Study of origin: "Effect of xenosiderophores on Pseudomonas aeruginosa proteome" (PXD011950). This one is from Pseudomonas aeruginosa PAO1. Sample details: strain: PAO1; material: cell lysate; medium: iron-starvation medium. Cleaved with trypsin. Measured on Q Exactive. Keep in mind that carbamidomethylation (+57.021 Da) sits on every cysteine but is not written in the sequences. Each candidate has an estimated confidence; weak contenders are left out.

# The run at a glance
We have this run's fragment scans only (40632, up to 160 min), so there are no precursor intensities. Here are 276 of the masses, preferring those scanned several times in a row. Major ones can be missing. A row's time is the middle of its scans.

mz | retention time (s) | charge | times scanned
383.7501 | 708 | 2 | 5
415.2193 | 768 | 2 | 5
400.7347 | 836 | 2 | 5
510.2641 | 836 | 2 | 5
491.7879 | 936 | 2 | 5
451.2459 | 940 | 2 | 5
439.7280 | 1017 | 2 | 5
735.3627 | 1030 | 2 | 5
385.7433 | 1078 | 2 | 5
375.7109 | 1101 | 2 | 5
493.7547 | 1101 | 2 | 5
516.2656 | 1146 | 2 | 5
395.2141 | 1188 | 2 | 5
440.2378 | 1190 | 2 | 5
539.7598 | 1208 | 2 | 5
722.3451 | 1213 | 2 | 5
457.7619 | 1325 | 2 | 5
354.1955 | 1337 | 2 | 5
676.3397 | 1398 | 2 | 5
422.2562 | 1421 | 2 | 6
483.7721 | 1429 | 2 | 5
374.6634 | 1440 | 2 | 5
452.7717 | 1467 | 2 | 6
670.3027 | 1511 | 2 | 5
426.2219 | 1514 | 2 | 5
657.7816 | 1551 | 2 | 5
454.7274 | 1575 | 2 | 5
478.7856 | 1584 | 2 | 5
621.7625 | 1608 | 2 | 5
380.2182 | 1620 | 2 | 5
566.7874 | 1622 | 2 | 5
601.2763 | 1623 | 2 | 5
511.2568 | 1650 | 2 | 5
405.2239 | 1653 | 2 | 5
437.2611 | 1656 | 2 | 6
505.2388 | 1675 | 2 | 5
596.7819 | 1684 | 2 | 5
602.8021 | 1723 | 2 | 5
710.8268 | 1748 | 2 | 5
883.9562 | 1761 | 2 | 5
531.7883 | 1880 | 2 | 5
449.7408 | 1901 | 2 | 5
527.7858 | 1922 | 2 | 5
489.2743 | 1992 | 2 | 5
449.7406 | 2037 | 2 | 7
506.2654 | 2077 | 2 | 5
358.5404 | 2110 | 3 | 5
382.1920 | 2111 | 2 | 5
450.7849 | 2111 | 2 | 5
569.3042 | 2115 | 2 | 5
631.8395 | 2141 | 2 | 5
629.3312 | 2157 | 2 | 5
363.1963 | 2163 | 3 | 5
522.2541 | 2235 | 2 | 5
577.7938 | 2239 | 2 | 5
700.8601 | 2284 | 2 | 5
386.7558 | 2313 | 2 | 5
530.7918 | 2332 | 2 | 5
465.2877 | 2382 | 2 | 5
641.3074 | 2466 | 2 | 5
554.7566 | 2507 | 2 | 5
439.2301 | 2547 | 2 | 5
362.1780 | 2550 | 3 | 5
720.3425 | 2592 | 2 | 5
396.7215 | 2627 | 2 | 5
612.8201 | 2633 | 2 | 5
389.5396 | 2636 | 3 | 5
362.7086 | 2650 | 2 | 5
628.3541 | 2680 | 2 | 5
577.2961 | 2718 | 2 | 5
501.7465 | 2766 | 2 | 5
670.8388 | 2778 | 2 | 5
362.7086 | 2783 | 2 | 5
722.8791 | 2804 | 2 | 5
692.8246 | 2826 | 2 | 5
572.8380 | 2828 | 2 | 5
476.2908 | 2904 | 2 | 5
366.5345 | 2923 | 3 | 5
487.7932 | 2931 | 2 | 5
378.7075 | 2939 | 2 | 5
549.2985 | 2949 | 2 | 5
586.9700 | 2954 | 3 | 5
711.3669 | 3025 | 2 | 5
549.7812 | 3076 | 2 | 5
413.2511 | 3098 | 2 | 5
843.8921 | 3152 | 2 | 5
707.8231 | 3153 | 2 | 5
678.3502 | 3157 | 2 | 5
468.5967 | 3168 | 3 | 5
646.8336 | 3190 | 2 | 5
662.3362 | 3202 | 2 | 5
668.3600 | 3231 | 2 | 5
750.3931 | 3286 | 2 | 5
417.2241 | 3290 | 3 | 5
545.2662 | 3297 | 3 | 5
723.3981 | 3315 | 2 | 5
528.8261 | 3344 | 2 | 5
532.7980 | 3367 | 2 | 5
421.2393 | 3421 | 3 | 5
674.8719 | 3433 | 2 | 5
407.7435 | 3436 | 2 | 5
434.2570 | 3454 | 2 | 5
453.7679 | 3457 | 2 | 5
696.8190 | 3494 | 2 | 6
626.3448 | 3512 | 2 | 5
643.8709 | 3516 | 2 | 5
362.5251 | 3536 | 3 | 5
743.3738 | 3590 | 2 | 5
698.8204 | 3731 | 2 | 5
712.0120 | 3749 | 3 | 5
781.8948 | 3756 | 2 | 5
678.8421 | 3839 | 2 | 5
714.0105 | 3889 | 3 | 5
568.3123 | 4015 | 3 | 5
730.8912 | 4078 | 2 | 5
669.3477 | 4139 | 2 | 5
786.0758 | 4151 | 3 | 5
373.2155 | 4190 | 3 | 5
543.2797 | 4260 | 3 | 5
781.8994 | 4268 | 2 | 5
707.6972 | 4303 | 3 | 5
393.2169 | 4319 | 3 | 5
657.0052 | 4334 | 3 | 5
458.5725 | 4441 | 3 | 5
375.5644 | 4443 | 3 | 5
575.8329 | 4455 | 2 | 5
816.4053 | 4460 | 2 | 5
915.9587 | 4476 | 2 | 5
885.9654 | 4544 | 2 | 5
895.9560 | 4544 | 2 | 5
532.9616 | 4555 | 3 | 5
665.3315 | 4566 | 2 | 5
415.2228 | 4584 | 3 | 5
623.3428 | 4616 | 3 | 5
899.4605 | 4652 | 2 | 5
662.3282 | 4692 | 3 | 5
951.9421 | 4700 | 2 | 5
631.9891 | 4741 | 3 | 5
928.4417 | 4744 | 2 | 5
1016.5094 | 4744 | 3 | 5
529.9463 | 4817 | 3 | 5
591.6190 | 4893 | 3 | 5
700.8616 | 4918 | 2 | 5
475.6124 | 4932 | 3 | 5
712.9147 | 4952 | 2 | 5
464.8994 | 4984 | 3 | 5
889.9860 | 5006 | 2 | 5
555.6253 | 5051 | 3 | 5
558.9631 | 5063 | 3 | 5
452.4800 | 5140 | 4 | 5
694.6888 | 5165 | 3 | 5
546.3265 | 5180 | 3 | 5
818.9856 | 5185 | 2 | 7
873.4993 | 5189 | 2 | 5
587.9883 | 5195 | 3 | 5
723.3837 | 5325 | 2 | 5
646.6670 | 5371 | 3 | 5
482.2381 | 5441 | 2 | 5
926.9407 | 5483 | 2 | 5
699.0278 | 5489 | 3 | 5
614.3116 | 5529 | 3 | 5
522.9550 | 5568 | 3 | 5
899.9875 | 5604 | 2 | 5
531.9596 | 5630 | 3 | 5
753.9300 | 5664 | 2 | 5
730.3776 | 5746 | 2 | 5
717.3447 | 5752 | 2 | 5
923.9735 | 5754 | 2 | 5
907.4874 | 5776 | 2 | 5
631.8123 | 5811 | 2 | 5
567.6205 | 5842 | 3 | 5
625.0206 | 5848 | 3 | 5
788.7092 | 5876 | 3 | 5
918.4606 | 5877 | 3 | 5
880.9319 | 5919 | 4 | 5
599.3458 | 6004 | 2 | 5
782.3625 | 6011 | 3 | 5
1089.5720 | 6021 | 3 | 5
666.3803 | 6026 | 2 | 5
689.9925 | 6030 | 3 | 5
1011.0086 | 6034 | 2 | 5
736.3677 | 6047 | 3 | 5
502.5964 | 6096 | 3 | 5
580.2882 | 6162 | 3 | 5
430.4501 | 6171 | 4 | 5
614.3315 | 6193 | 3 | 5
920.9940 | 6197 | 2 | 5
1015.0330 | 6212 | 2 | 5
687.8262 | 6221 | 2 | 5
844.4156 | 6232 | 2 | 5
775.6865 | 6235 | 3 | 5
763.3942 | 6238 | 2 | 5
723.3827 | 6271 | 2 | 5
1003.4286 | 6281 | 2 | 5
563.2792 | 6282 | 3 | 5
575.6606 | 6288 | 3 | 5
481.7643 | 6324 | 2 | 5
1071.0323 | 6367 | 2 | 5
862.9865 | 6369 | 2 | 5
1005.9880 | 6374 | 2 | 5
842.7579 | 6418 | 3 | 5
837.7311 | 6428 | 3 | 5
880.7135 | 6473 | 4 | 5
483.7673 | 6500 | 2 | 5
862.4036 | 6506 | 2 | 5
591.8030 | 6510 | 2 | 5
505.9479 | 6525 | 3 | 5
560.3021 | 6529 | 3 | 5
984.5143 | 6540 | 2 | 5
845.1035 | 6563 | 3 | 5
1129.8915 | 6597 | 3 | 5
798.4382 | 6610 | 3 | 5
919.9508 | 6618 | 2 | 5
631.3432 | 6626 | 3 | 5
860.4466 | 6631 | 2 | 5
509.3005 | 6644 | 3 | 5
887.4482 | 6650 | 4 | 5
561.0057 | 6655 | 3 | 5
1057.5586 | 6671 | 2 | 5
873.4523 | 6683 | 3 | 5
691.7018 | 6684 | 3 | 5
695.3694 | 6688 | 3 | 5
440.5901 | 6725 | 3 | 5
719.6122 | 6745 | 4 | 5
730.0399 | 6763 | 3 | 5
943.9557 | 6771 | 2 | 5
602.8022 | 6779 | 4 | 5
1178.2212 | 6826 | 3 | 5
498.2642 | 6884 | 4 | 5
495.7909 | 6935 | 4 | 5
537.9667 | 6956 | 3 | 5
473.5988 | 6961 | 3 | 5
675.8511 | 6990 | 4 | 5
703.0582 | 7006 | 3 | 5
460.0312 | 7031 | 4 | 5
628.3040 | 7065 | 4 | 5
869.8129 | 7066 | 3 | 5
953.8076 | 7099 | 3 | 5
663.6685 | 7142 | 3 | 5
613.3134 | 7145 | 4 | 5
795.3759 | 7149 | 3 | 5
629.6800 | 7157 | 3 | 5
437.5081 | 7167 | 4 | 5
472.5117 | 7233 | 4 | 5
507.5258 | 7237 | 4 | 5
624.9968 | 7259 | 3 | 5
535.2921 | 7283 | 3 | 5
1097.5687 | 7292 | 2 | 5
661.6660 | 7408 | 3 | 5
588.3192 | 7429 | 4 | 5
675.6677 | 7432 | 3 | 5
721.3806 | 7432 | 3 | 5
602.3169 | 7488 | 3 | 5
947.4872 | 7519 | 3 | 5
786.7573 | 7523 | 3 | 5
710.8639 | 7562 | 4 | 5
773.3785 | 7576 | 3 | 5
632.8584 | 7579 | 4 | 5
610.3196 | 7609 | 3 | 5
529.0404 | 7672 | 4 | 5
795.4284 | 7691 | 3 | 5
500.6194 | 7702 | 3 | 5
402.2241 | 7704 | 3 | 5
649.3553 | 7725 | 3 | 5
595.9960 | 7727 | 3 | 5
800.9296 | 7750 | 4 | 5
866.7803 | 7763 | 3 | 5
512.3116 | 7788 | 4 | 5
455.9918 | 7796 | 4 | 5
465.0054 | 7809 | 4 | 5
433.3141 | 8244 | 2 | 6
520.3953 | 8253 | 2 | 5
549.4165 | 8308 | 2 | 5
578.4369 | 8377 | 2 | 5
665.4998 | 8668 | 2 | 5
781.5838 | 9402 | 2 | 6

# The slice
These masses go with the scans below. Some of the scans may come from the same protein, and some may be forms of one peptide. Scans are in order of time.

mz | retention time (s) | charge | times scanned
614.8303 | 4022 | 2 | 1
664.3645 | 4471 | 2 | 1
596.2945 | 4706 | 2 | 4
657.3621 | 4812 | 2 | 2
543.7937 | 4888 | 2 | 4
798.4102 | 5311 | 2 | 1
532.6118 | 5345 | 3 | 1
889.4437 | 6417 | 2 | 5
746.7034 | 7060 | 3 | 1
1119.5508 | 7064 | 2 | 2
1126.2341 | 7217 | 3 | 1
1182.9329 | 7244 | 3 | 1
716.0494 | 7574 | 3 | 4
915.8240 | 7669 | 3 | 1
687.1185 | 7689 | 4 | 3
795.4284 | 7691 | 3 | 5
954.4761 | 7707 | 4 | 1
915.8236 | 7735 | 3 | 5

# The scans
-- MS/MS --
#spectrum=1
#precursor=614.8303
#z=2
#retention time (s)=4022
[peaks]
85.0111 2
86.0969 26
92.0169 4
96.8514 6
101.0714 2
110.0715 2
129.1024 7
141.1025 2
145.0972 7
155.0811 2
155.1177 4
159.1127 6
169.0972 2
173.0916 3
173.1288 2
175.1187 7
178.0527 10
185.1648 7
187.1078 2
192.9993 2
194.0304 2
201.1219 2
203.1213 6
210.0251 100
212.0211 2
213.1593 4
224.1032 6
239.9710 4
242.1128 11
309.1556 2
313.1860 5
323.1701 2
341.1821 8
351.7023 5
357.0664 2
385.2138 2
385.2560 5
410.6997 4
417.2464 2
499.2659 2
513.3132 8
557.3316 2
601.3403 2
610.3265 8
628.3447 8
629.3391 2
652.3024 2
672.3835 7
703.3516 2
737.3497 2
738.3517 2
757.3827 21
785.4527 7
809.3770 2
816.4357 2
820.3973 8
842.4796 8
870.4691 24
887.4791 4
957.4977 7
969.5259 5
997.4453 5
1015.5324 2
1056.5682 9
Sequences that fit: {"ATSVIEDQPLR": 0.99}
Source protein: L-2,4-diaminobutyrate:2-ketoglutarate 4-aminotransferase, PvdH (pvdH, Q9I168)
Ions assigned: 86.0969 [L/I immonium], 870.4691 [y7], 757.3827 [y6], 242.1128 [b3-H2O], 1056.5682 [y9], 628.3447 [y5], 513.3132 [y4], 341.1821 [b4-H2O], 610.3265 [y5-H2O], 175.1187 [y1], 145.0972 [a2], 385.2560 [y3], 969.5259 [y8], 173.0916 [b2], 101.0714 [Q immonium], 155.0811 [b2-H2O]

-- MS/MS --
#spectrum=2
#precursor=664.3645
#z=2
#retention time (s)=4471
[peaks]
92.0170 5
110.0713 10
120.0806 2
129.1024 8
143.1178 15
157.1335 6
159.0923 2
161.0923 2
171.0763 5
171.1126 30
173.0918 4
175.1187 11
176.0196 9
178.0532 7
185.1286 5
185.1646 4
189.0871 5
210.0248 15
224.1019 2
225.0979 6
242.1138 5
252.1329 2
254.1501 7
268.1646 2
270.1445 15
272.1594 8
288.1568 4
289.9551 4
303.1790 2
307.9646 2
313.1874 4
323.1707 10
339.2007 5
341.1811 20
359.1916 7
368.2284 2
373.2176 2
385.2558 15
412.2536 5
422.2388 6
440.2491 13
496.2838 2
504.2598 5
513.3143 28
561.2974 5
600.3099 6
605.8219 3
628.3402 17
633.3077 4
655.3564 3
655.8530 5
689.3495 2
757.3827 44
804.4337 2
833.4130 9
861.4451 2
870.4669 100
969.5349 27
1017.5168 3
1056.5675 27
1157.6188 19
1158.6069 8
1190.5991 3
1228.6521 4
Against scan 1, the neutral mass is about 99.07 Da heavier. The peaks in common include that scan's y1, y3, y4, y5, y6, y7, y8 and y9. Moved by the same mass: that scan's b2 to 272.1594 (b3 here).
Sequences that fit: {"VATSVIEDQPLR": 0.99}
Source protein: L-2,4-diaminobutyrate:2-ketoglutarate 4-aminotransferase, PvdH (pvdH, Q9I168)
Ions assigned: 870.4669 [y7], 757.3827 [y6], 171.1126 [b2], 513.3143 [y4], 1056.5675 [y9], 969.5349 [y8], 341.1811 [b4-H2O], 1157.6188 [y10], 628.3402 [y5], 143.1178 [a2], 270.1445 [int(TSV-H2O)], 385.2558 [y3], 440.2491 [b5-H2O], 175.1187 [y1], 272.1594 [b3], 359.1916 [b4], 254.1501 [b3-H2O], 339.2007 [int(QPL)], 171.0763 [int(TS-H2O)], 655.8530 [precursor-NH3^2+], 189.0871 [int(TS)], 173.0918 [int(AT)], 1228.6521 [y11], 288.1568 [int(TSV)], 655.3564 [precursor-H2O^2+], 605.8219 [y11-H2O^2+], 368.2284 [y3-NH3], 496.2838 [y4-NH3], 161.0923 [int(TS-CO)]

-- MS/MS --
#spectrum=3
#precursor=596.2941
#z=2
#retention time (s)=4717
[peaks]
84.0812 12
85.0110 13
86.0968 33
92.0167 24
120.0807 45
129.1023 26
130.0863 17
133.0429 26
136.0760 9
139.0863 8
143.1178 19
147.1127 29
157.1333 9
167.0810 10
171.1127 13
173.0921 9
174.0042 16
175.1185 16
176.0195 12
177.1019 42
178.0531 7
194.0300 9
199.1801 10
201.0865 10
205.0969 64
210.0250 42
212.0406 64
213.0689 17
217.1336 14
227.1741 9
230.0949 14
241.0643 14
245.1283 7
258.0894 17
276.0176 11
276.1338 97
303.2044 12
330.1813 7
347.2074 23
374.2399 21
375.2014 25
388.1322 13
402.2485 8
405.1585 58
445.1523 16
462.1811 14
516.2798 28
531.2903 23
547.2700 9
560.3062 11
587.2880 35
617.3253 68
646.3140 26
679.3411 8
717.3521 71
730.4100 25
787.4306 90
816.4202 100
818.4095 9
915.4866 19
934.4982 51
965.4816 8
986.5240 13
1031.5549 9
Sequences that fit: {"CPFGLGGEAGVK": 0.99}
Source protein: L-2,4-diaminobutyrate:2-ketoglutarate 4-aminotransferase, PvdH (pvdH, Q9I168)
Ions assigned: 787.4306 [y9], 617.3253 [y7], 405.1585 [b3], 934.4982 [y10], 120.0807 [F immonium], 587.2880 [precursor-H2O^2+], 86.0968 [L/I immonium], 147.1127 [y1], 516.2798 [y11^2+], 133.0429 [a1], 129.1023 [y1-H2O], 375.2014 [int(FGLG)], 730.4100 [y8], 374.2399 [y4], 130.0863 [y1-NH3], 258.0894 [b2], 230.0949 [a2], 462.1811 [b4], 303.2044 [y3], 84.0812 [K-NH3 immonium], 560.3062 [y6], 1031.5549 [y11]

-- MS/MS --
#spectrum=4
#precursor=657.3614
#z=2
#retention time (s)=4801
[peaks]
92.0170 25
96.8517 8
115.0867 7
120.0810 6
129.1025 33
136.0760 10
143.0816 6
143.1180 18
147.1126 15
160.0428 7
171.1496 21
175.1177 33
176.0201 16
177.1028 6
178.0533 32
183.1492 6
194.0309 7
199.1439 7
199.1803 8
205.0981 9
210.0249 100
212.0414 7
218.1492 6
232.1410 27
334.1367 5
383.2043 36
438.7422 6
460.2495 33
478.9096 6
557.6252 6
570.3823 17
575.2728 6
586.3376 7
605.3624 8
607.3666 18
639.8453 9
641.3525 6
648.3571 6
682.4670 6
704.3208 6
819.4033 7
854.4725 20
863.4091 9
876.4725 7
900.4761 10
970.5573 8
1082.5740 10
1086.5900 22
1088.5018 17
Sequences that fit: {"ARGLLVEDVEGR": 0.99}
Source protein: L-2,4-diaminobutyrate:2-ketoglutarate 4-aminotransferase, PvdH (pvdH, Q9I168)
Ions assigned: 460.2495 [y4], 175.1177 [y1], 232.1410 [y2], 1086.5900 [y10], 854.4725 [b8], 1082.5740 [b10], 648.3571 [precursor-H2O^2+], 575.2728 [y5], 704.3208 [y6]

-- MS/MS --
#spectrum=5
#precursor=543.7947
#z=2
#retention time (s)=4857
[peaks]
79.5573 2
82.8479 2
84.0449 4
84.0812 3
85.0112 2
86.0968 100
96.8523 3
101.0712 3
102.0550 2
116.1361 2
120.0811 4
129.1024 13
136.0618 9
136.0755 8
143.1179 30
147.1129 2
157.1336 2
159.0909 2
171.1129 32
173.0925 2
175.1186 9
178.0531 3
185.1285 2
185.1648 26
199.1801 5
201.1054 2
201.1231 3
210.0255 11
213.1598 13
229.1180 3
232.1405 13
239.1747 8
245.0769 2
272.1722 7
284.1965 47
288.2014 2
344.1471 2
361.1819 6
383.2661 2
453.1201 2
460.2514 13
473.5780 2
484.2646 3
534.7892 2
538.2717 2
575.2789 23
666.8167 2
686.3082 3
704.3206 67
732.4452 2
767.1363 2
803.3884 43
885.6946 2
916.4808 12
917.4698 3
Relative to scan 4, the neutral mass is about 227.13 Da lighter. Recurring here: that scan's y1, y2, y4, y5 and y6.
Sequences that fit: {"GLLVEDVEGR": 0.99}
Source protein: L-2,4-diaminobutyrate:2-ketoglutarate 4-aminotransferase, PvdH (pvdH, Q9I168)
Ions assigned: 86.0968 [L/I immonium], 704.3206 [y6], 284.1965 [b3], 803.3884 [y7], 171.1129 [b2], 143.1179 [a2], 185.1648 [int(LV-CO)], 575.2789 [y5], 232.1405 [y2], 460.2514 [y4], 213.1598 [int(LV)], 916.4808 [y8], 175.1186 [y1], 361.1819 [y3], 84.0449 [E-H2O immonium], 201.1231 [int(VE-CO)], 686.3082 [y6-H2O], 229.1180 [int(VE)], 344.1471 [y6-NH3^2+], 102.0550 [E immonium], 383.2661 [b4], 534.7892 [precursor-H2O^2+], 245.0769 [int(ED)]

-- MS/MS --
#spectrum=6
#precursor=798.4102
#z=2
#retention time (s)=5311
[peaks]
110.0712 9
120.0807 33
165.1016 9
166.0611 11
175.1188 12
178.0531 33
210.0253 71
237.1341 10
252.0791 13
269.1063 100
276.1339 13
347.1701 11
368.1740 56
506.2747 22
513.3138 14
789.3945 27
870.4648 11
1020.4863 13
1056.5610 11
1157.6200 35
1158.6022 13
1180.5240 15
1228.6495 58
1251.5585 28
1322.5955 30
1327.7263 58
Relative to scan 2, the neutral mass is about 268.09 Da heavier. Shared peaks include that scan's y1, y4, y7, y9, y10 and y11.
Sequences that fit: {"MHVATSVIEDQPLR": 0.90}
Source protein: L-2,4-diaminobutyrate:2-ketoglutarate 4-aminotransferase, PvdH (pvdH, Q9I168)
Ions assigned: 269.1063 [b2], 1228.6495 [y11], 1327.7263 [y12], 368.1740 [b3], 1157.6200 [y10], 513.3138 [y4], 175.1188 [y1], 1056.5610 [y9], 870.4648 [y7], 237.1341 [int(HV)], 110.0712 [H immonium]

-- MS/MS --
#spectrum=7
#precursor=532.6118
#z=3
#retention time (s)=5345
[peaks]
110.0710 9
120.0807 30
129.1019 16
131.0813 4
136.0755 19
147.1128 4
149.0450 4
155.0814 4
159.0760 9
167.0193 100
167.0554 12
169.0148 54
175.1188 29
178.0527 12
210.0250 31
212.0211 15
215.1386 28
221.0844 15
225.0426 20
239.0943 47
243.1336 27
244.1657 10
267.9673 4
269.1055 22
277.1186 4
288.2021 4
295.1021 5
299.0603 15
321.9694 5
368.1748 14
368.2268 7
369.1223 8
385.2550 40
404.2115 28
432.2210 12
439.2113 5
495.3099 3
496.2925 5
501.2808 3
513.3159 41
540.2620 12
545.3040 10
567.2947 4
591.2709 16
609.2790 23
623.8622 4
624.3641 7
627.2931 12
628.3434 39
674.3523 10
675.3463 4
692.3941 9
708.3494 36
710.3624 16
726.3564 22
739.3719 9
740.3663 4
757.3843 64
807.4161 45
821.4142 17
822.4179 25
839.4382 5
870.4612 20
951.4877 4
The same neutral mass as scan 6, at another charge. Shared peaks include scan 6's b2, b3, y1, y4 and y7.
Sequences that fit: {"MHVATSVIEDQPLR": 0.99}
Source protein: L-2,4-diaminobutyrate:2-ketoglutarate 4-aminotransferase, PvdH (pvdH, Q9I168)
Ions assigned: 757.3843 [y6], 513.3159 [y4], 385.2550 [y3], 628.3434 [y5], 708.3494 [b7-H2O], 175.1188 [y1], 609.2790 [b6-H2O], 269.1055 [b2], 726.3564 [b7], 870.4612 [y7], 368.1748 [b3], 627.2931 [b6], 540.2620 [b5], 739.3719 [y6-H2O], 110.0710 [H immonium], 368.2268 [y3-NH3], 496.2925 [y4-NH3], 839.4382 [b8], 439.2113 [b4], 740.3663 [y6-NH3], 288.2021 [y2]

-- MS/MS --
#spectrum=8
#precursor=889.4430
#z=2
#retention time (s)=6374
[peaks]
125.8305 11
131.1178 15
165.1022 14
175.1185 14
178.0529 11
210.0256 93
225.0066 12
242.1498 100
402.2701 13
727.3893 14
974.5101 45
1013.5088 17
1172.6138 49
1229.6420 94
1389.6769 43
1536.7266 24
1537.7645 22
Sequences that fit: {"IQFCGPTGTDAVEAALK": 0.90}
Source protein: L-2,4-diaminobutyrate:2-ketoglutarate 4-aminotransferase, PvdH (pvdH, Q9I168)
Ions assigned: 242.1498 [b2], 1229.6420 [y13], 1172.6138 [y12], 974.5101 [y10], 1389.6769 [y14], 1536.7266 [y15], 402.2701 [y4]

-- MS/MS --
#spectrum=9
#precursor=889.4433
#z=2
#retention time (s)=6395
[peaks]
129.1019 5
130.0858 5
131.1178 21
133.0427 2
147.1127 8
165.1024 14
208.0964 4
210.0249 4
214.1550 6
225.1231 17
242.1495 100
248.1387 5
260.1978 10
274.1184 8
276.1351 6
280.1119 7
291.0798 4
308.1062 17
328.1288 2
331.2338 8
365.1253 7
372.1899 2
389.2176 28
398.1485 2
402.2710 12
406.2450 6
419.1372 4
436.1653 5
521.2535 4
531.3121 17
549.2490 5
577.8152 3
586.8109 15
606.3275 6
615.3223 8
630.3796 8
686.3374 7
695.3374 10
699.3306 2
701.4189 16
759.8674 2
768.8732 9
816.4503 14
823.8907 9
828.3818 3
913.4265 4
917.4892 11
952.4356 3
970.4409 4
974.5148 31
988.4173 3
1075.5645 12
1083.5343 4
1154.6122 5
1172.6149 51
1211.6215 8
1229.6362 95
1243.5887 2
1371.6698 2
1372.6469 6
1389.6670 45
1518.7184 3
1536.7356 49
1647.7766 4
Same precursor as scan 8 and at about the same time. Shared peaks include that scan's b2, y4, y10, y12, y13, y14 and y15.
Sequences that fit: {"IQFCGPTGTDAVEAALK": 0.99}
Source protein: L-2,4-diaminobutyrate:2-ketoglutarate 4-aminotransferase, PvdH (pvdH, Q9I168)
Ions assigned: 242.1495 [b2], 1229.6362 [y13], 1172.6149 [y12], 1536.7356 [y15], 1389.6670 [y14], 974.5148 [y10], 389.2176 [b3], 531.3121 [y5], 308.1062 [int(FC)], 225.1231 [b2-NH3], 701.4189 [y7], 586.8109 [y12^2+], 816.4503 [y8], 402.2710 [y4], 1075.5645 [y11], 917.4892 [y9], 260.1978 [y2], 695.3374 [y14^2+], 823.8907 [y16-H2O^2+], 768.8732 [y15^2+], 331.2338 [y3], 1211.6215 [y13-H2O], 630.3796 [y6], 147.1127 [y1], 615.3223 [y13^2+], 365.1253 [int(FCG)], 280.1119 [int(FC-CO)], 686.3374 [y14-H2O^2+], 214.1550 [a2], 276.1351 [int(QF)], 1372.6469 [y14-NH3], 436.1653 [int(QFC)], 129.1019 [y1-H2O], 549.2490 [b4], 1154.6122 [y12-H2O], 130.0858 [y1-NH3], 248.1387 [int(QF-CO)], 1647.7766 [y16-NH3], 521.2535 [a4], 759.8674 [y15-H2O^2+], 133.0427 [C(cam) immonium], 372.1899 [b3-NH3]

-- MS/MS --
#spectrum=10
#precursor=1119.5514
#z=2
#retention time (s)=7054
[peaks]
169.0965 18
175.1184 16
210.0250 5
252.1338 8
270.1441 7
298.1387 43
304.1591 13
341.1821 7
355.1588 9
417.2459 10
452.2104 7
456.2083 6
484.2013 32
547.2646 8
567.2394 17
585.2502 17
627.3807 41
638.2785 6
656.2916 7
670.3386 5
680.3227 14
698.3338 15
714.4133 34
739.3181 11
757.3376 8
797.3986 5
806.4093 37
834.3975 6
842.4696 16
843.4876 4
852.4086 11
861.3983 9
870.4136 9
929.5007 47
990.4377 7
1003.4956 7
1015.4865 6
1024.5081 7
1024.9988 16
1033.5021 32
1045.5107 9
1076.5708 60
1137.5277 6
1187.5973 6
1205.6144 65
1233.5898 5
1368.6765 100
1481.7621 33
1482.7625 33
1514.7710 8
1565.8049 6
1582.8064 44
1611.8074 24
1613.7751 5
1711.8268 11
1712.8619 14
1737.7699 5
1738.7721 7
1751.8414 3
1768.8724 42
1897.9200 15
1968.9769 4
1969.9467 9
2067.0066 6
Sequences that fit: {"ATPAEGETLYEFSQSPLLER": 0.99}
Source protein: L-2,4-diaminobutyrate:2-ketoglutarate 4-aminotransferase, PvdH (pvdH, Q9I168)
Ions assigned: 1368.6765 [y11], 1205.6144 [y10], 1076.5708 [y9], 929.5007 [y8], 1582.8064 [y13], 298.1387 [int(PAE)], 1768.8724 [y15], 627.3807 [y5], 714.4133 [y6], 1482.7625 [y12 isotope], 1481.7621 [y12], 484.2013 [int(PAEGE)], 169.0965 [int(PA)], 585.2502 [int(PAEGET)], 175.1184 [y1], 842.4696 [y7], 1024.9988 [y18-NH3^2+], 1897.9200 [y16], 304.1591 [y2], 852.4086 [b9-H2O], 739.3181 [b8-H2O], 1711.8268 [y14], 417.2459 [y3], 355.1588 [int(PAEG)], 870.4136 [b9], 252.1338 [b3-H2O], 757.3376 [b8], 270.1441 [b3], 341.1821 [b4], 656.2916 [b7], 452.2104 [b5-H2O], 1024.5081 [y18-H2O^2+], 1187.5973 [y10-H2O], 638.2785 [b7-H2O], 1968.9769 [y17], 1751.8414 [y15-NH3]

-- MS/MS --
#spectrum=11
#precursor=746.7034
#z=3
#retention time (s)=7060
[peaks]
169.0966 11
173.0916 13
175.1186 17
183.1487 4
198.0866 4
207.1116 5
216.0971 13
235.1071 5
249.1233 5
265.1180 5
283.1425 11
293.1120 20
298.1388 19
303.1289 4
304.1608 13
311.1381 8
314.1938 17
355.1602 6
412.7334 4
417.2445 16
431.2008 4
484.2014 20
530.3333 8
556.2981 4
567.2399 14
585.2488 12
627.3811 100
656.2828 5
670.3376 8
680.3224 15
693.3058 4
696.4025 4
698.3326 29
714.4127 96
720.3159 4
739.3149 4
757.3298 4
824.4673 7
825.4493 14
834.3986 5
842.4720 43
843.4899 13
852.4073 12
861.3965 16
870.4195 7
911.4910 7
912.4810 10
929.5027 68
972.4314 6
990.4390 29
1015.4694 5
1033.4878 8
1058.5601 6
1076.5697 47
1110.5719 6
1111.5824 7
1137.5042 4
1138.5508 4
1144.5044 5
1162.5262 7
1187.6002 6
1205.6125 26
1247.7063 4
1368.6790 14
The same neutral mass as scan 10, in a different charge state and at about the same time. The peaks in common include that scan's y3, y5, y6, y7, y8, y9, y10 and y11.
Sequences that fit: {"ATPAEGETLYEFSQSPLLER": 0.99}
Source protein: L-2,4-diaminobutyrate:2-ketoglutarate 4-aminotransferase, PvdH (pvdH, Q9I168)
Ions assigned: 627.3811 [y5], 714.4127 [y6], 929.5027 [y8], 1076.5697 [y9], 842.4720 [y7], 1205.6125 [y10], 293.1120 [int(YE)], 484.2014 [int(PAEGE)], 298.1388 [int(PAE)], 175.1186 [y1], 314.1938 [y5^2+], 417.2445 [y3], 1368.6790 [y11], 825.4493 [y7-NH3], 216.0971 [int(SQ)], 173.0916 [b2], 304.1608 [y2], 852.4073 [b9-H2O], 585.2488 [int(PAEGET)], 169.0966 [int(PA)], 912.4810 [y8-NH3], 530.3333 [y4], 1033.4878 [b10], 870.4195 [b9], 1162.5262 [b11], 911.4910 [y8-H2O], 824.4673 [y7-H2O], 1187.6002 [y10-H2O], 1058.5601 [y9-H2O], 355.1602 [int(PAEG)], 265.1180 [int(YE-CO)], 1144.5044 [b11-H2O], 1015.4694 [b10-H2O], 656.2828 [b7], 235.1071 [int(FS)], 207.1116 [int(FS-CO)], 303.1289 [int(SQS)], 757.3298 [b8], 412.7334 [y7-H2O^2+], 696.4025 [y6-H2O], 198.0866 [int(SQ-H2O)]

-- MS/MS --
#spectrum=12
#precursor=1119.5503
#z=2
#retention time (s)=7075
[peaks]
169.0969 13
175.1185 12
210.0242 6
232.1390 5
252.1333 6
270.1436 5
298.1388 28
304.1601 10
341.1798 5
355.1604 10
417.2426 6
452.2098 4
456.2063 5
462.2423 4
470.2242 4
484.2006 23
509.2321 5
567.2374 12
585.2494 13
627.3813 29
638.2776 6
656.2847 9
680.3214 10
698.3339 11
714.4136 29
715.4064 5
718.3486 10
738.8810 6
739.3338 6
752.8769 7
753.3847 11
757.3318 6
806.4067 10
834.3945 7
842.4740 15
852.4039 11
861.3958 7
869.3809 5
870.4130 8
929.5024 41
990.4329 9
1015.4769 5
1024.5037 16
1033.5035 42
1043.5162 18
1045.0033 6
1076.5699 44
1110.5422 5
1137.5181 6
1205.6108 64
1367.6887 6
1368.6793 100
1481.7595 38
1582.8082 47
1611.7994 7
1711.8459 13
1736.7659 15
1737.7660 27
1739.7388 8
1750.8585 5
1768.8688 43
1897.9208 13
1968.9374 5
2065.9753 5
The same precursor as scan 10 and at about the same time. Shared peaks include that scan's y10, y11, y12, y13, y14, y15, y16 and y17.
Sequences that fit: {"ATPAEGETLYEFSQSPLLER": 0.99}
Source protein: L-2,4-diaminobutyrate:2-ketoglutarate 4-aminotransferase, PvdH (pvdH, Q9I168)
Ions assigned: 1368.6793 [y11], 1205.6108 [y10], 1582.8082 [y13], 1076.5699 [y9], 1768.8688 [y15], 929.5024 [y8], 1481.7595 [y12], 714.4136 [y6], 627.3813 [y5], 298.1388 [int(PAE)], 484.2006 [int(PAEGE)], 1024.5037 [y18-H2O^2+], 842.4740 [y7], 1711.8459 [y14], 169.0969 [int(PA)], 1897.9208 [y16], 585.2494 [int(PAEGET)], 175.1185 [y1], 852.4039 [b9-H2O], 355.1604 [int(PAEG)], 304.1601 [y2], 656.2847 [b7], 870.4130 [b9], 417.2426 [y3], 739.3338 [b8-H2O], 638.2776 [b7-H2O], 757.3318 [b8], 252.1333 [b3-H2O], 1968.9374 [y17], 270.1436 [b3], 2065.9753 [y18], 1750.8585 [y15-H2O], 1015.4769 [b10-H2O], 509.2321 [b6-H2O], 1110.5422 [precursor-H2O^2+], 341.1798 [b4], 452.2098 [b5-H2O], 470.2242 [b5]

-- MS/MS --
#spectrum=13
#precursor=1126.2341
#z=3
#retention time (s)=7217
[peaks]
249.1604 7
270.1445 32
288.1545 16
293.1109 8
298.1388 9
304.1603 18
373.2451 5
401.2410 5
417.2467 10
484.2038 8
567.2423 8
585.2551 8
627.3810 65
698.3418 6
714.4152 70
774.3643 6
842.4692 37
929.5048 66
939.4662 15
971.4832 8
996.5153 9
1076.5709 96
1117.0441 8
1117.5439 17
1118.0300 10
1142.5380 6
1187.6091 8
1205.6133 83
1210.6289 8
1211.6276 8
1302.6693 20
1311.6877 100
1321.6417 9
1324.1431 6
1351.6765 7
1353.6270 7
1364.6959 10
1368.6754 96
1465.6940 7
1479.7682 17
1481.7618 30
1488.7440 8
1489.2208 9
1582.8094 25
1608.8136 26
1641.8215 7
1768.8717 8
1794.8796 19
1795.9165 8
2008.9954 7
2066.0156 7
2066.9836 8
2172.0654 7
Relative to scan 11, the neutral mass is about 1138.59 Da heavier. Recurring here: scan 11's y3, y5, y6, y7, y8, y9, y10 and y11. Moved by the same mass: that scan's b2 to 1311.6877 (b12 here), b7 to 1794.8796 (b17 here), b9 to 2008.9954 (b19 here), b10 to 2172.0654 (b20 here).
Sequences that fit: {"TSVIEDQPLRATPAEGETLYEFSQSPLLER": 0.99}
Source protein: L-2,4-diaminobutyrate:2-ketoglutarate 4-aminotransferase, PvdH (pvdH, Q9I168)
Ions assigned: 1311.6877 [b12], 1368.6754 [y11], 1076.5709 [y9], 1205.6133 [y10], 714.4152 [y6], 929.5048 [y8], 627.3810 [y5], 842.4692 [y7], 270.1445 [b3-H2O], 1481.7618 [y12], 1608.8136 [b15], 1582.8094 [y13], 1302.6693 [y23^2+], 1794.8796 [b17], 304.1603 [y2], 1479.7682 [b14], 288.1545 [b3], 939.4662 [b18-H2O^2+], 417.2467 [y3], 298.1388 [int(PAE)], 293.1109 [int(YE)], 484.2038 [int(PAEGE)], 1211.6276 [b11 isotope], 1488.7440 [y26^2+], 1768.8717 [y15], 1187.6091 [y10-H2O], 1210.6289 [b11], 2008.9954 [b19], 2172.0654 [b20], 2066.0156 [y18], 1142.5380 [b21-NH3^2+], 401.2410 [b4], 373.2451 [a4]

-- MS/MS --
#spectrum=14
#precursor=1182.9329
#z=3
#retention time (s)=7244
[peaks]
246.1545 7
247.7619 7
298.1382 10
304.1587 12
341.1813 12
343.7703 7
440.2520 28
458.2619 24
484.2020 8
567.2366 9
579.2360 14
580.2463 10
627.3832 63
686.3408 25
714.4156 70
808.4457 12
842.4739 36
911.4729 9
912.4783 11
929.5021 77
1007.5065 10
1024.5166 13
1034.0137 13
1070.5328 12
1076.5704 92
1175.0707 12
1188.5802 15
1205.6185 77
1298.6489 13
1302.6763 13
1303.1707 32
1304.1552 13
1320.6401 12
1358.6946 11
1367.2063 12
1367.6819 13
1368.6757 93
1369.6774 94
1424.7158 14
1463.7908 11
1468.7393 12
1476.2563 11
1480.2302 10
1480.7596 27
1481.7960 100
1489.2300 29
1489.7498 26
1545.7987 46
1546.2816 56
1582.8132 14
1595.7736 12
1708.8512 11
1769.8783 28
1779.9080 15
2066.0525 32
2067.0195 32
Against scan 13, this peptide measures about 170.10 Da heavier. Shared peaks include scan 13's y6, y7, y8, y9, y10, y11, y13 and y23^2+. Moved by the same mass: that scan's b3 to 458.2619 (b5 here), b12 to 1481.7960 (b14 here).
Sequences that fit: {"VATSVIEDQPLRATPAEGETLYEFSQSPLLER": 0.90}
Source protein: L-2,4-diaminobutyrate:2-ketoglutarate 4-aminotransferase, PvdH (pvdH, Q9I168)
Ions assigned: 1481.7960 [b14], 1369.6774 [y11 isotope], 1368.6757 [y11], 1076.5704 [y9], 1205.6185 [y10], 929.5021 [y8], 714.4156 [y6], 627.3832 [y5], 842.4739 [y7], 2066.0525 [b20], 1303.1707 [y23^2+ isotope], 440.2520 [b5-H2O], 458.2619 [b5], 1188.5802 [y10-NH3], 1582.8132 [y13], 1024.5166 [b20-H2O^2+], 1302.6763 [y23^2+], 304.1587 [y2], 341.1813 [b4-H2O], 1463.7908 [b14-H2O], 912.4783 [y8-NH3], 1480.2302 [y26-NH3^2+], 298.1382 [int(PAE)], 484.2020 [int(PAEGE)]

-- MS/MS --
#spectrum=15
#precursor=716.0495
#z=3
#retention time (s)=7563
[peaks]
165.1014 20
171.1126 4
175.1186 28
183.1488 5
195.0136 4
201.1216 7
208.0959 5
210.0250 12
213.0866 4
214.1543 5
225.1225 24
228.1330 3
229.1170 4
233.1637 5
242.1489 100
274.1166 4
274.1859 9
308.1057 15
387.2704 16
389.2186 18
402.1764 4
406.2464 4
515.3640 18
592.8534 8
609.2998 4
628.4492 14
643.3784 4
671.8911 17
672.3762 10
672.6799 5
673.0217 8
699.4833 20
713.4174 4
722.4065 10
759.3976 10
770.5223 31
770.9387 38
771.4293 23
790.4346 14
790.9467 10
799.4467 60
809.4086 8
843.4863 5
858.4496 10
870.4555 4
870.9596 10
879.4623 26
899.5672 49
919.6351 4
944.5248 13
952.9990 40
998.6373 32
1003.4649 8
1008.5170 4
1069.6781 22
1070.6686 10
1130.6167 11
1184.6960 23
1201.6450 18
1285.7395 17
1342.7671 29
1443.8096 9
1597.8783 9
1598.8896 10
Relative to scan 9, this peptide measures about 368.25 Da heavier. The peaks in common include that scan's b2 and b3. Shifted by that mass: that scan's y1 to 515.3640 (y4 here), y2 to 628.4492 (y5 here), y3 to 699.4833 (y6 here), y4 to 770.5223 (y7 here), y5 to 899.5672 (y8 here).
Sequences that fit: {"IQFCGPTGTDAVEAALKLVR": 0.99}
Source protein: L-2,4-diaminobutyrate:2-ketoglutarate 4-aminotransferase, PvdH (pvdH, Q9I168)
Ions assigned: 242.1489 [b2], 799.4467 [y16^2+], 899.5672 [y8], 952.9990 [y18^2+], 770.9387 [y15^2+], 998.6373 [y9], 770.5223 [y7], 1342.7671 [y13], 175.1186 [y1], 879.4623 [y17^2+], 225.1225 [b2-NH3], 1184.6960 [y11], 1069.6781 [y10], 699.4833 [y6], 515.3640 [y4], 389.2186 [b3], 1285.7395 [y12], 671.8911 [y13^2+], 387.2704 [y3], 308.1057 [int(FC)], 790.4346 [y16-H2O^2+], 628.4492 [y5], 790.9467 [y16-NH3^2+], 1598.8896 [y16 isotope], 870.9596 [y17-NH3^2+], 722.4065 [y14^2+], 1443.8096 [y14], 274.1859 [y2], 1597.8783 [y16], 592.8534 [y11^2+], 201.1216 [int(VE-CO)], 214.1543 [a2], 870.4555 [y17-H2O^2+], 171.1126 [int(AV)], 1008.5170 [y19-NH3^2+], 643.3784 [y12^2+], 229.1170 [int(VE)]

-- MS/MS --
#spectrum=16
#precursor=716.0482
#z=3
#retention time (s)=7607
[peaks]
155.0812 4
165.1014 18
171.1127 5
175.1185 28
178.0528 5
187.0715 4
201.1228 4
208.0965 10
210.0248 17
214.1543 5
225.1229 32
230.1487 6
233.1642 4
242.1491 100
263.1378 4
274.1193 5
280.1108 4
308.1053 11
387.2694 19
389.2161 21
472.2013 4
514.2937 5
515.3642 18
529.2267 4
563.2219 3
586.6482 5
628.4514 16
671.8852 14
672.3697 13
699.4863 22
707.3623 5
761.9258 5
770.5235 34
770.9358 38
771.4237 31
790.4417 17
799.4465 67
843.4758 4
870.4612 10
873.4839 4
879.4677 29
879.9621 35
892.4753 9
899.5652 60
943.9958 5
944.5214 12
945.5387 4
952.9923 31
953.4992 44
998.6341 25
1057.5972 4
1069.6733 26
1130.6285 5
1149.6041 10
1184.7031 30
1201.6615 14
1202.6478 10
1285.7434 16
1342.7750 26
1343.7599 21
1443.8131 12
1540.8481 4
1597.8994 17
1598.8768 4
The same precursor as scan 15. The peaks in common include that scan's y13, y13^2+, y14, y15^2+, y16, y16^2+, y17^2+ and y18^2+.
Sequences that fit: {"IQFCGPTGTDAVEAALKLVR": 0.99}
Source protein: L-2,4-diaminobutyrate:2-ketoglutarate 4-aminotransferase, PvdH (pvdH, Q9I168)
Ions assigned: 242.1491 [b2], 799.4465 [y16^2+], 899.5652 [y8], 953.4992 [y18^2+ isotope], 770.9358 [y15^2+], 879.9621 [y17^2+ isotope], 770.5235 [y7], 225.1229 [b2-NH3], 952.9923 [y18^2+], 1184.7031 [y11], 879.4677 [y17^2+], 175.1185 [y1], 1342.7750 [y13], 1069.6733 [y10], 998.6341 [y9], 699.4863 [y6], 389.2161 [b3], 387.2694 [y3], 515.3642 [y4], 1597.8994 [y16], 790.4417 [y16-H2O^2+], 628.4514 [y5], 1285.7434 [y12], 671.8852 [y13^2+], 1443.8131 [y14], 308.1053 [int(FC)], 870.4612 [y17-H2O^2+], 586.6482 [y17^3+], 761.9258 [y15-H2O^2+], 214.1543 [a2], 943.9958 [y18-H2O^2+], 171.1127 [int(AV)], 280.1108 [int(FC-CO)], 1540.8481 [y15], 187.0715 [int(DA)], 155.0812 [int(GP)], 472.2013 [int(PTGTD)]

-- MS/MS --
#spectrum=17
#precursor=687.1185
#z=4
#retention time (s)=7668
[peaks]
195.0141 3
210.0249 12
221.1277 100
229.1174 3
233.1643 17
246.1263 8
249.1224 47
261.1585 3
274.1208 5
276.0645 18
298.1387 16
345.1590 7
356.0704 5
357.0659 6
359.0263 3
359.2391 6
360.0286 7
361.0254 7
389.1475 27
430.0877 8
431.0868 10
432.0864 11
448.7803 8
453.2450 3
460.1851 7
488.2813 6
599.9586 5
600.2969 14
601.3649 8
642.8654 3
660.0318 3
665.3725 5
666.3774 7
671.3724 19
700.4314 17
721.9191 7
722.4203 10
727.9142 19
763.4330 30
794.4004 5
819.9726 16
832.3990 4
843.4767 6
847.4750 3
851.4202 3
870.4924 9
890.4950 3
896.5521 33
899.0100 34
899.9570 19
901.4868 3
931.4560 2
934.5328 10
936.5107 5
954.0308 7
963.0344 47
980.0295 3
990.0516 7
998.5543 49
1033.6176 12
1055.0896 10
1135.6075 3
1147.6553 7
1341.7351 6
Sequences that fit: {"TFIDCLAGAGTLALGHNHPVVIEAIR": 0.99}
Source protein: L-2,4-diaminobutyrate:2-ketoglutarate 4-aminotransferase, PvdH (pvdH, Q9I168)
Ions assigned: 221.1277 [a2], 998.5543 [y20^2+], 249.1224 [b2], 963.0344 [y19^2+], 899.0100 [y17^2+], 896.5521 [y8], 763.4330 [y14^2+], 389.1475 [int(IDC)], 727.9142 [y13^2+], 671.3724 [y12^2+], 276.0645 [int(DC)], 700.4314 [y6], 233.1643 [int(FI-CO)], 819.9726 [y15^2+], 1033.6176 [y9], 934.5328 [y18^2+], 1055.0896 [y21^2+], 870.4924 [y16^2+], 448.7803 [y8^2+], 246.1263 [int(CL-CO)], 601.3649 [y5], 1147.6553 [y10], 345.1590 [int(CLA)], 990.0516 [y20-NH3^2+], 954.0308 [y19-H2O^2+], 460.1851 [int(DCLA)], 1341.7351 [y12], 488.2813 [y4], 359.2391 [y3], 274.1208 [int(CL)], 642.8654 [y11^2+], 261.1585 [int(FI)], 890.4950 [y17-NH3^2+], 229.1174 [int(ID)]

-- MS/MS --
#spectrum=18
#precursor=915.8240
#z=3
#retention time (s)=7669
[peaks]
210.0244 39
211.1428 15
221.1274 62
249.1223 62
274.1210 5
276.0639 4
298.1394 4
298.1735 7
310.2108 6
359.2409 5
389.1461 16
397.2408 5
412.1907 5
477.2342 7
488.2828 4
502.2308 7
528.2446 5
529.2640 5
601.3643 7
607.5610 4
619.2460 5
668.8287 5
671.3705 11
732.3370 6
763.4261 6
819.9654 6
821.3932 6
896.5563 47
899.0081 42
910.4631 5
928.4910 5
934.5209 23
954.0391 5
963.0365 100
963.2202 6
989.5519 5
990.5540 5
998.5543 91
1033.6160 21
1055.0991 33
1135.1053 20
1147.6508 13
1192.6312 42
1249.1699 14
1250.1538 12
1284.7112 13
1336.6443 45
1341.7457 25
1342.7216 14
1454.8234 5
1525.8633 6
Same neutral mass as scan 17, in a different charge state and at about the same time. The peaks in common include scan 17's y12^2+, y14^2+, y15^2+, y17^2+, y18^2+, y19^2+, y20^2+ and y21^2+.
Sequences that fit: {"TFIDCLAGAGTLALGHNHPVVIEAIR": 0.99}
Source protein: L-2,4-diaminobutyrate:2-ketoglutarate 4-aminotransferase, PvdH (pvdH, Q9I168)
Ions assigned: 963.0365 [y19^2+], 998.5543 [y20^2+], 249.1223 [b2], 221.1274 [a2], 896.5563 [y8], 899.0081 [y17^2+], 1192.6312 [y23^2+], 1055.0991 [y21^2+], 1341.7457 [y12], 934.5209 [y18^2+], 1033.6160 [y9], 1135.1053 [y22^2+], 389.1461 [int(IDC)], 1249.1699 [y24^2+], 1147.6508 [y10], 1284.7112 [y11], 671.3705 [y12^2+], 601.3643 [y5], 502.2308 [int(IDCL)], 477.2342 [b4], 763.4261 [y14^2+], 1525.8633 [y14], 732.3370 [b6-H2O], 821.3932 [b7], 819.9654 [y15^2+], 1454.8234 [y13], 989.5519 [y20-H2O^2+], 619.2460 [b5-H2O], 274.1210 [int(CL)], 359.2409 [y3], 954.0391 [y19-H2O^2+], 276.0639 [int(DC)], 488.2828 [y4]

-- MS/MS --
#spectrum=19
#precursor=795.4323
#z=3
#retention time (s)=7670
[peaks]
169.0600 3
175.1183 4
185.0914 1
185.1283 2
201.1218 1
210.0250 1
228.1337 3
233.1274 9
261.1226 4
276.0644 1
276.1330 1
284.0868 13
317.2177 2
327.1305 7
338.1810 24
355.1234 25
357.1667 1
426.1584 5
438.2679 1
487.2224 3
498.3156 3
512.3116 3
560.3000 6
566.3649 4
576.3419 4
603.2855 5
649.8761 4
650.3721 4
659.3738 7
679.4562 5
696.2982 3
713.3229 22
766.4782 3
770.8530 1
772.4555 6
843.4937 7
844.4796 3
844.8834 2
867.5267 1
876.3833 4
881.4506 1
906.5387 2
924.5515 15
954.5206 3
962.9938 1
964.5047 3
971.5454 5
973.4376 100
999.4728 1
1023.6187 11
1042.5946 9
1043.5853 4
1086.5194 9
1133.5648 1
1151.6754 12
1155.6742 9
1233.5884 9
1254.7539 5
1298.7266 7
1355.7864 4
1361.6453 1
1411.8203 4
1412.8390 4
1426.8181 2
Sequences that fit: {"KPLGAVLSTGVQFLPYPYDYR": 0.90}
Source protein: L-2,4-diaminobutyrate:2-ketoglutarate 4-aminotransferase, PvdH (pvdH, Q9I168)
Ions assigned: 973.4376 [y7], 338.1810 [y2], 713.3229 [y5], 924.5515 [b10], 1151.6754 [b12], 1023.6187 [b11], 233.1274 [int(PY-CO)], 1233.5884 [y9], 1086.5194 [y8], 175.1183 [y1], 876.3833 [y6], 650.3721 [b13^2+ isotope], 1411.8203 [b14], 566.3649 [b6], 261.1226 [int(PY)], 576.3419 [b12^2+], 649.8761 [b13^2+], 512.3116 [b11^2+], 487.2224 [y7^2+], 766.4782 [b8], 696.2982 [y5-NH3], 228.1337 [int(VQ)], 906.5387 [b10-H2O], 1361.6453 [y10], 357.1667 [y5^2+], 867.5267 [b9], 276.1330 [int(QF)], 201.1218 [int(LS)], 438.2679 [int(PLGAV)]

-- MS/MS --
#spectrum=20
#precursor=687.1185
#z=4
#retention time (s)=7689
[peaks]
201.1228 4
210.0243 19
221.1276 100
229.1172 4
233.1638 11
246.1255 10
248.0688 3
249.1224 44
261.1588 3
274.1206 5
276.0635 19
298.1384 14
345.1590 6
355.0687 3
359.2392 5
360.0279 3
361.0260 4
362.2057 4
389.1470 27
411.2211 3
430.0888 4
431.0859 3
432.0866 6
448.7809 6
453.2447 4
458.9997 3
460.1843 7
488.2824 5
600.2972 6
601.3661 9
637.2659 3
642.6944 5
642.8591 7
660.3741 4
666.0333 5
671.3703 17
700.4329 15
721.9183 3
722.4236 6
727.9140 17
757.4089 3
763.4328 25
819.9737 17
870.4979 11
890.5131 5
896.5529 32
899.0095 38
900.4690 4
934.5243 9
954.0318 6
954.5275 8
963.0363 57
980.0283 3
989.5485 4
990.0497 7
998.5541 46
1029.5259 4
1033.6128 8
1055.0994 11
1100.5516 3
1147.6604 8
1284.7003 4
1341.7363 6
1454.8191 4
Same precursor as scan 17 and at about the same time. Recurring here: that scan's y14^2+, y15^2+, y16^2+, y17^2+, y18^2+, y19^2+, y20^2+ and y21^2+.
Sequences that fit: {"TFIDCLAGAGTLALGHNHPVVIEAIR": 0.99}
Source protein: L-2,4-diaminobutyrate:2-ketoglutarate 4-aminotransferase, PvdH (pvdH, Q9I168)
Ions assigned: 221.1276 [a2], 963.0363 [y19^2+], 998.5541 [y20^2+], 249.1224 [b2], 899.0095 [y17^2+], 896.5529 [y8], 389.1470 [int(IDC)], 763.4328 [y14^2+], 276.0635 [int(DC)], 819.9737 [y15^2+], 671.3703 [y12^2+], 727.9140 [y13^2+], 700.4329 [y6], 1055.0994 [y21^2+], 233.1638 [int(FI-CO)], 870.4979 [y16^2+], 246.1255 [int(CL-CO)], 934.5243 [y18^2+], 601.3661 [y5], 1147.6604 [y10], 1033.6128 [y9], 954.5275 [y19-NH3^2+], 642.8591 [y11^2+], 460.1843 [int(DCLA)], 990.0497 [y20-NH3^2+], 1341.7363 [y12], 345.1590 [int(CLA)], 954.0318 [y19-H2O^2+], 448.7809 [y8^2+], 274.1206 [int(CL)], 666.0333 [y20^3+], 359.2392 [y3], 488.2824 [y4], 229.1172 [int(ID)], 1454.8191 [y13], 362.2057 [b3], 201.1228 [int(ID-CO)], 989.5485 [y20-H2O^2+], 261.1588 [int(FI)], 248.0688 [int(DC-CO)], 637.2659 [b5]

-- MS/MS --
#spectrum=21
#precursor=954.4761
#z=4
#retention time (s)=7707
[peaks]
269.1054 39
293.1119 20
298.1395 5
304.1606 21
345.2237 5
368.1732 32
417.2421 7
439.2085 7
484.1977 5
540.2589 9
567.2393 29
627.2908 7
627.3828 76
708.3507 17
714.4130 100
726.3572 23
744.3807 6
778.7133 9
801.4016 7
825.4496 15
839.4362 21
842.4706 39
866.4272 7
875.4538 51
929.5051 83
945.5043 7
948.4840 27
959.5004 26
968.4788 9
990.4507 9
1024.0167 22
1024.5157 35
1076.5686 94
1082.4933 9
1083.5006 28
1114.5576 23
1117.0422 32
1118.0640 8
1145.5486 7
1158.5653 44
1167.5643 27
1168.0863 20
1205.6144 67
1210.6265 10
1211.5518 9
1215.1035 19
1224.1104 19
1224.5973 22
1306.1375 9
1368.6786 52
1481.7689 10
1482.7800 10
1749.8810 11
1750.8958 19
Against scan 14, this peptide measures about 268.10 Da heavier. The peaks in common include that scan's y2, y5, y6, y7, y8, y9, y10 and y11. Moved by the same mass: scan 14's b5 to 726.3572 (b7 here), b14 to 1749.8810 (b16 here).
Sequences that fit: {"MHVATSVIEDQPLRATPAEGETLYEFSQSPLLER": 0.99}
Source protein: L-2,4-diaminobutyrate:2-ketoglutarate 4-aminotransferase, PvdH (pvdH, Q9I168)
Ions assigned: 714.4130 [y6], 1076.5686 [y9], 929.5051 [y8], 627.3828 [y5], 1205.6144 [y10], 1368.6786 [y11], 875.4538 [b16^2+], 1158.5653 [b22-H2O^2+], 269.1054 [b2], 842.4706 [y7], 1024.5157 [y18-H2O^2+], 1117.0422 [b21^2+], 368.1732 [b3], 1083.5006 [b10], 1167.5643 [b22^2+], 959.5004 [b18^2+], 726.3572 [b7], 1024.0167 [b19^2+], 304.1606 [y2], 839.4362 [b8], 293.1119 [int(YE)], 1224.1104 [b23^2+], 1215.1035 [b23-H2O^2+], 1750.8958 [b16 isotope], 708.3507 [b7-H2O], 825.4496 [y7-NH3], 1749.8810 [b16], 1482.7800 [y12 isotope], 1481.7689 [y12], 968.4788 [b9], 778.7133 [b22^3+], 540.2589 [b5], 1211.5518 [b11], 439.2085 [b4], 417.2421 [y3], 627.2908 [b6], 298.1395 [int(PAE)]

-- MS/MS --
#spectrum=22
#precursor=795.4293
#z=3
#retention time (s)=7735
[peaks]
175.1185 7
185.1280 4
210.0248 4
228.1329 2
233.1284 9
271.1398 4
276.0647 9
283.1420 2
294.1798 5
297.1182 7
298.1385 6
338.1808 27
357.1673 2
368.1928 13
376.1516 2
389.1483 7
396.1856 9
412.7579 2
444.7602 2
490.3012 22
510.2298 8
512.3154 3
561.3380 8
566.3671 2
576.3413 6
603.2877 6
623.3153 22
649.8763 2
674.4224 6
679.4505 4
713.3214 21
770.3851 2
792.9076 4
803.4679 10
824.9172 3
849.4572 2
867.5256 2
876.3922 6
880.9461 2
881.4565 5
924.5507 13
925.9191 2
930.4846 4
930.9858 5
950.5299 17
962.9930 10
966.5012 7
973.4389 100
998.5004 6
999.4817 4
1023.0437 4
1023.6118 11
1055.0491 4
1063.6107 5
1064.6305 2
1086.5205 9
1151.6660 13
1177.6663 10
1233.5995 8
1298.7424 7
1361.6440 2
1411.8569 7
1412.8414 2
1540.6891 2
The same precursor as scan 19. Shared peaks include that scan's y2, y5, y5^2+, y6, y7, y8, y9 and y10.
Sequences that fit: {"KPLGAVLSTGVQFLPYPYDYR": 0.99}
Source protein: L-2,4-diaminobutyrate:2-ketoglutarate 4-aminotransferase, PvdH (pvdH, Q9I168)
Ions assigned: 973.4389 [y7], 338.1808 [y2], 713.3214 [y5], 1151.6660 [b12], 924.5507 [b10], 1023.6118 [b11], 1086.5205 [y8], 1233.5995 [y9], 175.1185 [y1], 1298.7424 [b13], 876.3922 [y6], 576.3413 [b12^2+], 679.4505 [b7], 512.3154 [b11^2+], 1361.6440 [y10], 228.1329 [int(VQ)], 649.8763 [b13^2+], 566.3671 [b6], 376.1516 [int(PYD)], 357.1673 [y5^2+], 867.5256 [b9]

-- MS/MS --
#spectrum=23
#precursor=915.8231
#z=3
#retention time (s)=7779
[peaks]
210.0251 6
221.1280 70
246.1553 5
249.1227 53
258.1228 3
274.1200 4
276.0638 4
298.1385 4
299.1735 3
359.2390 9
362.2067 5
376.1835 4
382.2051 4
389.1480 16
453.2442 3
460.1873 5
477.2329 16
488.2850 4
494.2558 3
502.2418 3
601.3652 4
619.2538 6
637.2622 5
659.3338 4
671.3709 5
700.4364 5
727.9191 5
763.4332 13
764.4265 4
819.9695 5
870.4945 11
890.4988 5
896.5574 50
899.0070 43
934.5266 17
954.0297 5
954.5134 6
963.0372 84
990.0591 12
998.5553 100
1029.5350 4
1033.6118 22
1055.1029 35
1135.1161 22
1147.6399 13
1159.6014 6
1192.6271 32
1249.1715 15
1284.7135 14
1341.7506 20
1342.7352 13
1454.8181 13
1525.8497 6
The same neutral mass as scan 17, in a different charge state, but 2 min later. Shared peaks include that scan's y14^2+, y15^2+, y16^2+, y17^2+, y18^2+, y19^2+, y20^2+ and y21^2+.
Sequences that fit: {"TFIDCLAGAGTLALGHNHPVVIEAIR": 0.99}
Source protein: L-2,4-diaminobutyrate:2-ketoglutarate 4-aminotransferase, PvdH (pvdH, Q9I168)
Ions assigned: 998.5553 [y20^2+], 963.0372 [y19^2+], 221.1280 [a2], 249.1227 [b2], 896.5574 [y8], 899.0070 [y17^2+], 1055.1029 [y21^2+], 1192.6271 [y23^2+], 1135.1161 [y22^2+], 1033.6118 [y9], 934.5266 [y18^2+], 389.1480 [int(IDC)], 477.2329 [b4], 1249.1715 [y24^2+], 1284.7135 [y11], 763.4332 [y14^2+], 1454.8181 [y13], 870.4945 [y16^2+], 359.2390 [y3], 619.2538 [b5-H2O], 1525.8497 [y14], 460.1873 [int(DCLA)], 819.9695 [y15^2+], 671.3709 [y12^2+], 727.9191 [y13^2+], 362.2067 [b3], 954.0297 [y19-H2O^2+], 700.4364 [y6], 637.2622 [b5], 890.4988 [y17-NH3^2+], 488.2850 [y4], 276.0638 [int(DC)], 376.1835 [int(FID)], 274.1200 [int(CL)], 601.3652 [y5]

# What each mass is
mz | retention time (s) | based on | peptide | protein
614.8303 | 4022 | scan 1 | ATSVIEDQPLR | pvdH
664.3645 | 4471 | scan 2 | VATSVIEDQPLR | pvdH
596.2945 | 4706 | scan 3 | CPFGLGGEAGVK | pvdH
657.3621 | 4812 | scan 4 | ARGLLVEDVEGR | pvdH
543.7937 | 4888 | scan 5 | GLLVEDVEGR | pvdH
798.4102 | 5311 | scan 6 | MHVATSVIEDQPLR | pvdH
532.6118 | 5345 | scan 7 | MHVATSVIEDQPLR | pvdH
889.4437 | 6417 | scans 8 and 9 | IQFCGPTGTDAVEAALK | pvdH
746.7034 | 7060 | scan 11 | ATPAEGETLYEFSQSPLLER | pvdH
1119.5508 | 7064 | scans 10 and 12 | ATPAEGETLYEFSQSPLLER | pvdH
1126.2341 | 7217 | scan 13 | TSVIEDQPLRATPAEGETLYEFSQSPLLER | pvdH
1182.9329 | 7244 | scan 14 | VATSVIEDQPLRATPAEGETLYEFSQSPLLER | pvdH
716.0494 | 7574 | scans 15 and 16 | IQFCGPTGTDAVEAALKLVR | pvdH
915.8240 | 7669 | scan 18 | TFIDCLAGAGTLALGHNHPVVIEAIR | pvdH
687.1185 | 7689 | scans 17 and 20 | TFIDCLAGAGTLALGHNHPVVIEAIR | pvdH
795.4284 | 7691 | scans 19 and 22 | KPLGAVLSTGVQFLPYPYDYR | pvdH
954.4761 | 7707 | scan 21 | MHVATSVIEDQPLRATPAEGETLYEFSQSPLLER | pvdH
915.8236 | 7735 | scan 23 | TFIDCLAGAGTLALGHNHPVVIEAIR | pvdH

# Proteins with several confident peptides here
- Scans 1, 2, 3, 4, 5, 6, 7, 8, 9, 10, 11, 12, 13, 14, 15, 16, 17, 18, 19, 20, 21, 22 and 23: 14 peptides of L-2,4-diaminobutyrate:2-ketoglutarate 4-aminotransferase, PvdH (pvdH, Q9I168). These scans cover residues 1-34, 56-93, 133-152 and 185-217 of its 469 residues.